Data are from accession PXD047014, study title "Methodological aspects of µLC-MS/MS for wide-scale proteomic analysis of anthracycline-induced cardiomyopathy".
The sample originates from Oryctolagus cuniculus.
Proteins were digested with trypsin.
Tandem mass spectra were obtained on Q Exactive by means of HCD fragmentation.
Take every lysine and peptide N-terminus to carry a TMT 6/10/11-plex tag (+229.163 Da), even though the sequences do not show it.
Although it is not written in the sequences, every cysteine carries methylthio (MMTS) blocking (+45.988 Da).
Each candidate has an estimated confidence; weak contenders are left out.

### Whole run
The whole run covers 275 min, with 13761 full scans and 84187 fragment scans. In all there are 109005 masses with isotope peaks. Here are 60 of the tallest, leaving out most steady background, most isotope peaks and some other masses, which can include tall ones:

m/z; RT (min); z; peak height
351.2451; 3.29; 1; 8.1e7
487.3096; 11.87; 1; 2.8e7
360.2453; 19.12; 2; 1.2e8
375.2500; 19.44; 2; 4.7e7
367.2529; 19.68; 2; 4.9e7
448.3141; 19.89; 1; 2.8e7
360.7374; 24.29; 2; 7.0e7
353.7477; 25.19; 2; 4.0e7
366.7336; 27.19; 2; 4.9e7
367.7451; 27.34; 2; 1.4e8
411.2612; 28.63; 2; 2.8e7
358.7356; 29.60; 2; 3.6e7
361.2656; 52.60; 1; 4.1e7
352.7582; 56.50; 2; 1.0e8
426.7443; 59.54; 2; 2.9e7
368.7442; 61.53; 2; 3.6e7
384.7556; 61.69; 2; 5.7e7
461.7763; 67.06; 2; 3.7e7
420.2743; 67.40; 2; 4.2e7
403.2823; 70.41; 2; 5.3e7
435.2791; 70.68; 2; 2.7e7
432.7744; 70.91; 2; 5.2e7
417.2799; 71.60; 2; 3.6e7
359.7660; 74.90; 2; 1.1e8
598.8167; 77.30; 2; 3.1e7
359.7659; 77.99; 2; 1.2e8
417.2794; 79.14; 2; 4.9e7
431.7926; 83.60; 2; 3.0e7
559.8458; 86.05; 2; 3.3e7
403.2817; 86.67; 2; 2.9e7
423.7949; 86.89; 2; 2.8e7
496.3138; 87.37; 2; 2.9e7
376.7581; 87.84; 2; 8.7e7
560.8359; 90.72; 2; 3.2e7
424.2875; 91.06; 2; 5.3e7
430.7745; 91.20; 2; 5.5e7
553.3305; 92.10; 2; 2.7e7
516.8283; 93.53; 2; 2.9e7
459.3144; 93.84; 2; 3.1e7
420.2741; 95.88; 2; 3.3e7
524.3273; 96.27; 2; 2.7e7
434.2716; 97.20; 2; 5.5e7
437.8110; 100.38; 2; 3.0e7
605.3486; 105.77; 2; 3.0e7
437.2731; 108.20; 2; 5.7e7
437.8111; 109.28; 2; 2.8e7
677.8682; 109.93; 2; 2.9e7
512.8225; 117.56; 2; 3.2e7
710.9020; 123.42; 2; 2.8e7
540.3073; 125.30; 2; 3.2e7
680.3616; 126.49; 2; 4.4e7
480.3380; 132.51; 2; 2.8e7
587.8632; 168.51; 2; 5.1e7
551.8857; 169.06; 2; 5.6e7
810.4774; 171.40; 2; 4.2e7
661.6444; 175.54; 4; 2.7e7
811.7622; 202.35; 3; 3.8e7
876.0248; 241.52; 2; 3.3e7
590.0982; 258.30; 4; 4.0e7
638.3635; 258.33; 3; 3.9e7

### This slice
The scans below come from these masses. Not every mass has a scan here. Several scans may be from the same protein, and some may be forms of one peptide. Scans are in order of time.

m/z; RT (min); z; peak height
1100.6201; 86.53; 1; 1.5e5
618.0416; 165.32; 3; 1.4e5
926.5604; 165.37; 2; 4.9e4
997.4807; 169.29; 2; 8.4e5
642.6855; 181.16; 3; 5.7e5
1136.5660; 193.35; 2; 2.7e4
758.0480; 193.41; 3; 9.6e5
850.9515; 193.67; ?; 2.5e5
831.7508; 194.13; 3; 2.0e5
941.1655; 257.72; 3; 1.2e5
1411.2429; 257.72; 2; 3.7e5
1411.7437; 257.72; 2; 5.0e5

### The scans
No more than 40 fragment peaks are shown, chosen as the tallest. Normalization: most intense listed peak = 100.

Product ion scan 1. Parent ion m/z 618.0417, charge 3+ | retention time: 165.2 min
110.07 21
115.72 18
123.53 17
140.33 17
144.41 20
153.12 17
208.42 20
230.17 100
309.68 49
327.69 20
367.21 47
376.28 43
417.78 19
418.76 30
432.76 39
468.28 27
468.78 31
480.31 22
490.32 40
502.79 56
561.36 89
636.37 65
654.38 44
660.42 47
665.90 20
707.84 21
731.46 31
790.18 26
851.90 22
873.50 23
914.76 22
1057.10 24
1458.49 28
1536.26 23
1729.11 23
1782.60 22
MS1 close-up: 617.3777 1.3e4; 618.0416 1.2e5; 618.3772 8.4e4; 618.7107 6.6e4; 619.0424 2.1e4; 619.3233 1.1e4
Ions assigned: 376.28 -> y1 +K, 490.32 -> y2 +N, 561.36 -> y3 +A, 660.42 -> y4 +V, 731.46 -> y5 +A, 480.31 -> b2 +HL, 654.38 -> b4 +SS, 327.69 -> b4²⁺, 432.76 -> b6²⁺ +PL, 468.28 -> b7²⁺ +A, 636.37 -> b4-H2O, 367.21 -> b5-H2O²⁺, 502.79 -> b8-H2O²⁺, 110.07 -> immonium H, 230.17 -> cleaved tag, 468.78 -> b7²⁺ 13C
Interpretation: HLSSPLASVAVANK
Chance of being right: 0.99
Alternatives: none
From: Cytochrome b-c1 complex subunit 1, mitochondrial (UQCRC1, G1SGP1)

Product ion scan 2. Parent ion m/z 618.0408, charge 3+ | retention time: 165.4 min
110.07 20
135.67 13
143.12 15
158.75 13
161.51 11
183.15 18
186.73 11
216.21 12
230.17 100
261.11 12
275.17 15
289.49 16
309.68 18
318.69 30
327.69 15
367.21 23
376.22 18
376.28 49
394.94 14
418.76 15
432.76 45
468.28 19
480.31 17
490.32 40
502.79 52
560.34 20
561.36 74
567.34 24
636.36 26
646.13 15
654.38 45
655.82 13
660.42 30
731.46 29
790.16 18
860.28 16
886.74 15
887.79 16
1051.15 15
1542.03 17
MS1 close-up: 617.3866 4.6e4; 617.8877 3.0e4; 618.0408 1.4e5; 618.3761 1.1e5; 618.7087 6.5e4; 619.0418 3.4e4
The same precursor as scan 1 and at about the same time. Recurring here: that scan's b4²⁺, b6²⁺, b7²⁺, y1, y2, y3, y4 and y5.
Ions assigned: 376.28 -> y1 +K, 490.32 -> y2 +N, 561.36 -> y3 +A, 660.42 -> y4 +V, 731.46 -> y5 +A, 480.31 -> b2 +HL, 567.34 -> b3 +S, 654.38 -> b4 +S, 327.69 -> b4²⁺, 376.22 -> b5²⁺ +P, 432.76 -> b6²⁺ +L, 468.28 -> b7²⁺ +A, 275.17 -> b3-H2O²⁺, 636.36 -> b4-H2O, 318.69 -> b4-H2O²⁺, 367.21 -> b5-H2O²⁺, 502.79 -> b8-H2O²⁺, 110.07 -> immonium H, 230.17 -> cleaved tag
Interpretation: HLSSPLASVAVANK
Chance of being right: 0.99
Alternatives: none
From: Cytochrome b-c1 complex subunit 1, mitochondrial (UQCRC1, G1SGP1)

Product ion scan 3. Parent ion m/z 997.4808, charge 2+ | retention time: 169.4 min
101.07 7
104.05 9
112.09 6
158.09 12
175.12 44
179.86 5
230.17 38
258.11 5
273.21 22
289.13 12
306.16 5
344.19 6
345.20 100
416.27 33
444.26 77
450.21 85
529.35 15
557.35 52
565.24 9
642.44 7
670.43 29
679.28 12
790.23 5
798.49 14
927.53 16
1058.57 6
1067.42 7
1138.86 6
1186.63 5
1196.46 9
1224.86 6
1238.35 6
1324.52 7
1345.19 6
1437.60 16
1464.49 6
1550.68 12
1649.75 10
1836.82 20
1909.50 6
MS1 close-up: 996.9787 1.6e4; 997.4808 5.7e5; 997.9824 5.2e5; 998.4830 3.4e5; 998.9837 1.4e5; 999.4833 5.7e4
Ions assigned: 175.12 -> y1 +R, 306.16 -> y2 +M, 450.21 -> y4 +GS, 565.24 -> y5 +D, 679.28 -> y6 +N, 1067.42 -> y9 +MQE, 1196.46 -> y10 +E, 1324.52 -> y11 +Q, 1437.60 -> y12 +L, 1550.68 -> y13 +I, 1649.75 -> y14 +V, 345.20 -> b1 +D, 444.26 -> b2 +V, 557.35 -> b3 +I, 670.43 -> b4 +L, 798.49 -> b5 +Q, 927.53 -> b6 +E, 1058.57 -> b7 +M, 1186.63 -> b8 +Q, 158.09 -> y1-NH3, 289.13 -> y2-NH3, 416.27 -> a2, 529.35 -> a3, 642.44 -> a4, 258.11 -> internal-QE, 101.07 -> immonium Q, 104.05 -> immonium M, 112.09 -> immonium R-NH3, 230.17 -> cleaved tag
Interpretation: DVILQEMQENDGSMR
Chance of being right: 0.99
Alternatives: none
From: Cytochrome b-c1 complex subunit 1, mitochondrial (UQCRC1, G1SGP1)

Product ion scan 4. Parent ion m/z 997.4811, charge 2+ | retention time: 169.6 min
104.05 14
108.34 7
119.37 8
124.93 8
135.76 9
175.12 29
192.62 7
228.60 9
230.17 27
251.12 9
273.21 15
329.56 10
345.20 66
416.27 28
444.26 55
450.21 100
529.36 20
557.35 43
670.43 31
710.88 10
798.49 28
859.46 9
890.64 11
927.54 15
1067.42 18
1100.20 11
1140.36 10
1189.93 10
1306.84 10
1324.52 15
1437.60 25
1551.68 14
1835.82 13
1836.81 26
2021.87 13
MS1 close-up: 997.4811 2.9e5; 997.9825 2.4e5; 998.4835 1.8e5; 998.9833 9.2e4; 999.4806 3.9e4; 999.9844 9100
Same precursor as scan 3 and at about the same time. Recurring here: that scan's b4, b5, b6, y1, y4, y9, y11 and y12.
Ions assigned: 175.12 -> y1 +R, 450.21 -> y4 +GSM, 1067.42 -> y9, 1324.52 -> y11 +QE, 1437.60 -> y12 +L, 345.20 -> b1 +D, 444.26 -> b2 +V, 557.35 -> b3 +I, 670.43 -> b4 +L, 798.49 -> b5 +Q, 927.54 -> b6 +E, 416.27 -> a2, 529.36 -> a3, 104.05 -> immonium M, 230.17 -> cleaved tag
Interpretation: DVILQEMQENDGSMR
Chance of being right: 0.99
Alternatives: none
From: Cytochrome b-c1 complex subunit 1, mitochondrial (UQCRC1, G1SGP1)

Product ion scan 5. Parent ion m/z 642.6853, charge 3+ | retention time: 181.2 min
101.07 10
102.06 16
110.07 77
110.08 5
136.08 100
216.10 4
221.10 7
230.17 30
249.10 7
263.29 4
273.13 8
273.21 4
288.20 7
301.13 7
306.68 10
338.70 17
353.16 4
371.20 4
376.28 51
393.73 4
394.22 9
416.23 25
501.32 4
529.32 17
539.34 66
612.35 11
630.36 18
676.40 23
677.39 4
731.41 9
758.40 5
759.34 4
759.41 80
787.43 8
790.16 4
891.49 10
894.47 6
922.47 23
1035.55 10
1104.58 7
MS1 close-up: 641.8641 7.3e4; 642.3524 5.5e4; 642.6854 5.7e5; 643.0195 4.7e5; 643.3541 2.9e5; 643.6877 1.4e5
Ions assigned: 376.28 -> y1 +K, 539.34 -> y2 +Y, 676.40 -> y3 +H, 338.70 -> y3²⁺, 891.49 -> y5 +SQ, 416.23 -> b2 +AD, 529.32 -> b3 +L, 630.36 -> b4 +T, 759.41 -> b5 +E, 922.47 -> b6 +Y, 1035.55 -> b7 +L, 787.43 -> y4-NH3, 394.22 -> y4-NH3²⁺, 612.35 -> b4-H2O, 1104.58 -> b8-H2O, 273.21 -> a1, 501.32 -> a3, 731.41 -> a5, 894.47 -> a6, 216.10 -> internal-SQ, 273.13 -> internal-HY-CO, 301.13 -> internal-HY, 353.16 -> internal-SQH, 101.07 -> immonium Q, 102.06 -> immonium E, 110.07 -> immonium H, 136.08 -> immonium Y, 230.17 -> cleaved tag
Interpretation: ADLTEYLSQHYK
Chance of being right: 0.99
Alternatives: none
From: Cytochrome b-c1 complex subunit 1, mitochondrial (UQCRC1, G1SGP1)

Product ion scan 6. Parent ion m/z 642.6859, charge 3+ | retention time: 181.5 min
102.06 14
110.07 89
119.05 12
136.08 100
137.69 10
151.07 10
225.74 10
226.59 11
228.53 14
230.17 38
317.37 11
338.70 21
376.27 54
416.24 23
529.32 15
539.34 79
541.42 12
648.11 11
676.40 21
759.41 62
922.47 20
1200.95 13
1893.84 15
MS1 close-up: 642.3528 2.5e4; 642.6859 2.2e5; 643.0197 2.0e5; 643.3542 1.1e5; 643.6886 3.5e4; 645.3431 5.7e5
The same precursor as scan 5 and at about the same time. Recurring here: scan 5's b2, b3, b5, b6, y1, y2, y3 and y3²⁺.
Ions assigned: 376.27 -> y1 +K, 539.34 -> y2 +Y, 676.40 -> y3 +H, 338.70 -> y3²⁺, 416.24 -> b2 +AD, 529.32 -> b3 +L, 759.41 -> b5 +TE, 922.47 -> b6 +Y, 102.06 -> immonium E, 110.07 -> immonium H, 136.08 -> immonium Y, 230.17 -> cleaved tag
Interpretation: ADLTEYLSQHYK
Chance of being right: 0.99
Alternatives: none
From: Cytochrome b-c1 complex subunit 1, mitochondrial (UQCRC1, G1SGP1)

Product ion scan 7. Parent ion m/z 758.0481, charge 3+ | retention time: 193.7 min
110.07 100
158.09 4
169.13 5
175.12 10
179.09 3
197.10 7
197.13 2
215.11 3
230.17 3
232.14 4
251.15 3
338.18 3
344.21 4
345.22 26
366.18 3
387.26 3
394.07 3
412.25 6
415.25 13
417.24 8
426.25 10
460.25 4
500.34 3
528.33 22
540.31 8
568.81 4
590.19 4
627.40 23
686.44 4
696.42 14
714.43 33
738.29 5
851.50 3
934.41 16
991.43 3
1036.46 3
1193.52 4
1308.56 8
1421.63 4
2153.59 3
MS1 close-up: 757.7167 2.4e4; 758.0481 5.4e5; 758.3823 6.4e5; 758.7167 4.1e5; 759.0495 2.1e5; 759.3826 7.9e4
Ions assigned: 175.12 -> y1 +R, 232.14 -> y2 +G, 345.22 -> y3 +I, 460.25 -> y4 +D, 738.29 -> y6 +CE, 934.41 -> y8 +PV, 1193.52 -> y11 +GTT, 1308.56 -> y12 +D, 1421.63 -> y13 +L, 344.21 -> b1 +N, 415.25 -> b2 +A, 528.33 -> b3 +L, 627.40 -> b4 +V, 714.43 -> b5 +S, 851.50 -> b6 +H, 426.25 -> b6²⁺, 540.31 -> b8²⁺ +LD, 568.81 -> b9²⁺ +G, 158.09 -> y1-NH3, 215.11 -> y2-NH3, 696.42 -> b5-H2O, 417.24 -> b6-H2O²⁺, 387.26 -> a2, 500.34 -> a3, 686.44 -> a5, 169.13 -> internal-PV-CO, 197.13 -> internal-PV, 251.15 -> internal-HL, 338.18 -> internal-SHL, 366.18 -> internal-HLD, 394.07 -> internal-CED, 590.19 -> internal-PVCED, 110.07 -> immonium H, 230.17 -> cleaved tag
Interpretation: NALVSHLDGTTPVCEDIGR
Chance of being right: 0.99
Alternatives: none
From: Cytochrome b-c1 complex subunit 1, mitochondrial (UQCRC1, G1SGP1)

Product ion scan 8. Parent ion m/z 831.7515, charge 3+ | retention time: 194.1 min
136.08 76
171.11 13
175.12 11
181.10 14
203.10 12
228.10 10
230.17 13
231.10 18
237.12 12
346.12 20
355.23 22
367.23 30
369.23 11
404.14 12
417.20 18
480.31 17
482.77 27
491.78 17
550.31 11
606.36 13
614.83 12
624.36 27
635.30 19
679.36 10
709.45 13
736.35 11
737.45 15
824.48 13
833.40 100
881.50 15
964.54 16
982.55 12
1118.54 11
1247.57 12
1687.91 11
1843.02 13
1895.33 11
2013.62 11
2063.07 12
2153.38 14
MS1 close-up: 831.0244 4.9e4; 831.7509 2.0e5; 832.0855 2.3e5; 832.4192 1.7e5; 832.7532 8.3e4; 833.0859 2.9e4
Ions assigned: 175.12 -> y1 +R, 635.30 -> y5, 736.35 -> y6 +T, 833.40 -> y7 +P, 417.20 -> y7²⁺, 1118.54 -> y10 +DAV, 1247.57 -> y11 +E, 367.23 -> b1 +H, 480.31 -> b2 +L, 624.36 -> b4 +GS, 737.45 -> b5 +I, 369.23 -> b5²⁺, 824.48 -> b6 +S, 881.50 -> b7 +G, 982.55 -> b8 +T, 491.78 -> b8²⁺, 404.14 -> y3-NH3, 606.36 -> b4-H2O, 964.54 -> b8-H2O, 482.77 -> b8-H2O²⁺, 614.83 -> b10-H2O²⁺, 679.36 -> b11-H2O²⁺, 709.45 -> a5, 171.11 -> internal-LG, 203.10 -> internal-TE-CO, 231.10 -> internal-TE, 346.12 -> internal-TED, 136.08 -> immonium Y, 230.17 -> cleaved tag
Interpretation: HLGSISGTYTEDAVPTLTPCR
Chance of being right: 0.99
Alternatives: none
From: Cytochrome b-c1 complex subunit 1, mitochondrial (UQCRC1, G1SGP1)

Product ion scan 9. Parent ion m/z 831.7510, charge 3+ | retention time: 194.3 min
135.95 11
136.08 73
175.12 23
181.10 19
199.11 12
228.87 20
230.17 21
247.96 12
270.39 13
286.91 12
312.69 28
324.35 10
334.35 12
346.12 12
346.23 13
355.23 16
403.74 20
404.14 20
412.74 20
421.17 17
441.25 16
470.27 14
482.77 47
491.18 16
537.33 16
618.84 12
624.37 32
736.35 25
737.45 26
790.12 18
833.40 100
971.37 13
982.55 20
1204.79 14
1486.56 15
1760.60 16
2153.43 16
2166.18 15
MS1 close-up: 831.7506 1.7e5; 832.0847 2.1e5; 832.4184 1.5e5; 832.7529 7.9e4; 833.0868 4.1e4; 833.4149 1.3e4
The same precursor as scan 8 and at about the same time. Shared peaks include that scan's b4, b5, b8, y1, y6 and y7.
Ions assigned: 175.12 -> y1 +R, 421.17 -> y3 +PC, 736.35 -> y6 +TLT, 833.40 -> y7 +P, 537.33 -> b3 +HLG, 624.37 -> b4 +S, 312.69 -> b4²⁺, 737.45 -> b5 +I, 412.74 -> b6²⁺ +S, 441.25 -> b7²⁺ +G, 982.55 -> b8 +T, 404.14 -> y3-NH3, 403.74 -> b6-H2O²⁺, 482.77 -> b8-H2O²⁺, 181.10 -> internal-PT-H2O, 199.11 -> internal-PT, 346.12 -> internal-TED, 136.08 -> immonium Y, 230.17 -> cleaved tag
Interpretation: HLGSISGTYTEDAVPTLTPCR
Chance of being right: 0.99
Alternatives: none
From: Cytochrome b-c1 complex subunit 1, mitochondrial (UQCRC1, G1SGP1)

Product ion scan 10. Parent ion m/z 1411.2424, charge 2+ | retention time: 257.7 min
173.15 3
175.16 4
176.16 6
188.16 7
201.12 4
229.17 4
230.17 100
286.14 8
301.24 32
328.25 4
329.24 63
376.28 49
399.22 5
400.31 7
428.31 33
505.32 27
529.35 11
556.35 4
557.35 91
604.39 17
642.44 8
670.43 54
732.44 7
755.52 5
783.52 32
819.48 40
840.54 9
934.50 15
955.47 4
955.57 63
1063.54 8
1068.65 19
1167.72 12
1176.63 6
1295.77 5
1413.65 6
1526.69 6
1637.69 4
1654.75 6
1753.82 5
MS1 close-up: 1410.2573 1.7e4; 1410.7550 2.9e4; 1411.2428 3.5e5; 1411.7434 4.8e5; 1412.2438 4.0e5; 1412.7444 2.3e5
Ions assigned: 376.28 -> y1 +K, 505.32 -> y2 +E, 604.39 -> y3 +V, 732.44 -> y4 +Q, 819.48 -> y5 +S, 934.50 -> y6 +D, 1063.54 -> y7 +E, 1176.63 -> y8 +L, 1526.69 -> y11 +NCS, 1654.75 -> y12 +Q, 1753.82 -> y13 +V, 329.24 -> b1 +V, 428.31 -> b2 +V, 557.35 -> b3 +E, 670.43 -> b4 +L, 783.52 -> b5 +L, 840.54 -> b6 +G, 955.57 -> b7 +D, 1068.65 -> b8 +I, 1167.72 -> b9 +V, 1295.77 -> b10 +Q, 301.24 -> a1, 400.31 -> a2, 529.35 -> a3, 642.44 -> a4, 755.52 -> a5, 201.12 -> internal-SL, 286.14 -> internal-LGD, 399.22 -> internal-LLGD, 230.17 -> cleaved tag
Interpretation: VVELLGDIVQNCSLEDSQVEK
Chance of being right: 0.99
Alternatives: none
From: Cytochrome b-c1 complex subunit 1, mitochondrial (UQCRC1, G1SGP1)

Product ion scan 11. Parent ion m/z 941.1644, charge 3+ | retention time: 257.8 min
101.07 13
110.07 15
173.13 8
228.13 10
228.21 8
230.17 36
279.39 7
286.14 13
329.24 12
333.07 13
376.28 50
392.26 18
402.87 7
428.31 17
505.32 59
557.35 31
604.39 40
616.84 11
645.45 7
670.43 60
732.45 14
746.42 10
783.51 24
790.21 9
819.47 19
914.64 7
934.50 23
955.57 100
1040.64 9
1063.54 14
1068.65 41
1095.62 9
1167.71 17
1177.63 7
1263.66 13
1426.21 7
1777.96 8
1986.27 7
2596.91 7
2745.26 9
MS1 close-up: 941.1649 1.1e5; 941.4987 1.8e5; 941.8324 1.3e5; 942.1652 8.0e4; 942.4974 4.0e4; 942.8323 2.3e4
The same neutral mass as scan 10, at another charge and at about the same time. Shared peaks include scan 10's b9, y1, y2, y3, y4, y5, y6 and y7.
Ions assigned: 376.28 -> y1 +K, 505.32 -> y2 +E, 604.39 -> y3 +V, 732.45 -> y4 +Q, 819.47 -> y5 +S, 934.50 -> y6 +D, 1063.54 -> y7 +E, 1263.66 -> y9 +SL, 329.24 -> b1 +V, 428.31 -> b2 +V, 557.35 -> b3 +E, 670.43 -> b4 +L, 783.51 -> b5 +L, 955.57 -> b7 +GD, 1068.65 -> b8 +I, 1167.71 -> b9 +V, 228.13 -> internal-VQ, 286.14 -> internal-LGD, 101.07 -> immonium Q, 230.17 -> cleaved tag
Interpretation: VVELLGDIVQNCSLEDSQVEK
Chance of being right: 0.99
Alternatives: none
From: Cytochrome b-c1 complex subunit 1, mitochondrial (UQCRC1, G1SGP1)

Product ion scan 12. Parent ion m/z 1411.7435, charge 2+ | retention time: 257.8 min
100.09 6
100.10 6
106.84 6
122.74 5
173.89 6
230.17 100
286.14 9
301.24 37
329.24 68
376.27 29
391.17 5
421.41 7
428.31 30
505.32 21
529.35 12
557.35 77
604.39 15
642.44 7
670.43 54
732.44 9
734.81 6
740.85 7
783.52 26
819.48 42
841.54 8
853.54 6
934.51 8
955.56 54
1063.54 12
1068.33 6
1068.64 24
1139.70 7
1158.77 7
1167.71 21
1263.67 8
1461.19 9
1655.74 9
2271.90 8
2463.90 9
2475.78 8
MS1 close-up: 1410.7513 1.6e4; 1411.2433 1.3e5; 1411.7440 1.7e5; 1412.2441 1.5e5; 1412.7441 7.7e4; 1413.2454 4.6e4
Ions assigned: 376.27 -> y1 +K, 505.32 -> y2 +E, 604.39 -> y3 +V, 732.44 -> y4 +Q, 819.48 -> y5 +S, 934.51 -> y6 +D, 1063.54 -> y7 +E, 1263.67 -> y9 +SL, 329.24 -> b1 +V, 428.31 -> b2 +V, 557.35 -> b3 +E, 670.43 -> b4 +L, 783.52 -> b5 +L, 955.56 -> b7 +GD, 1068.64 -> b8 +I, 1167.71 -> b9 +V, 301.24 -> a1, 529.35 -> a3, 642.44 -> a4, 286.14 -> internal-LGD, 230.17 -> cleaved tag
Interpretation: VVELLGDIVQNCSLEDSQVEK via the M+1 peak
Chance of being right: 0.90
Alternatives: VVELLGDIVQN(+0.98)CSLEDSQVEK (confidence 0.05)
Deamidation and a 13C precursor both add about 1 Da.
From: Cytochrome b-c1 complex subunit 1, mitochondrial (UQCRC1, G1SGP1)

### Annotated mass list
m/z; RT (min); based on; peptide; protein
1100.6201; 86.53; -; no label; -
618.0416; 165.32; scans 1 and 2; HLSSPLASVAVANK; UQCRC1
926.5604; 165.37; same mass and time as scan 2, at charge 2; HLSSPLASVAVANK; UQCRC1
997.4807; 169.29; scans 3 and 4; DVILQEMQENDGSMR; UQCRC1
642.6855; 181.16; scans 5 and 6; ADLTEYLSQHYK; UQCRC1
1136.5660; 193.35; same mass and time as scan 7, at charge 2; NALVSHLDGTTPVCEDIGR; UQCRC1
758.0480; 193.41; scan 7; NALVSHLDGTTPVCEDIGR; UQCRC1
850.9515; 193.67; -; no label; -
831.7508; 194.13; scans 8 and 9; HLGSISGTYTEDAVPTLTPCR; UQCRC1
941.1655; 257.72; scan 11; VVELLGDIVQNCSLEDSQVEK; UQCRC1
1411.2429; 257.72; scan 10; VVELLGDIVQNCSLEDSQVEK; UQCRC1
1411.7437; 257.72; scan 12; VVELLGDIVQNCSLEDSQVEK via the M+1 peak; UQCRC1

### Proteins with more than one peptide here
- Scans 1, 2, 3, 4, 5, 6, 7, 8, 9, 10, 11 and 12: 6 peptides of Cytochrome b-c1 complex subunit 1, mitochondrial (UQCRC1, G1SGP1). These scans cover residues 143-163, 166-180, 214-225, 249-269, 323-336 and 397-415 of its 480 residues.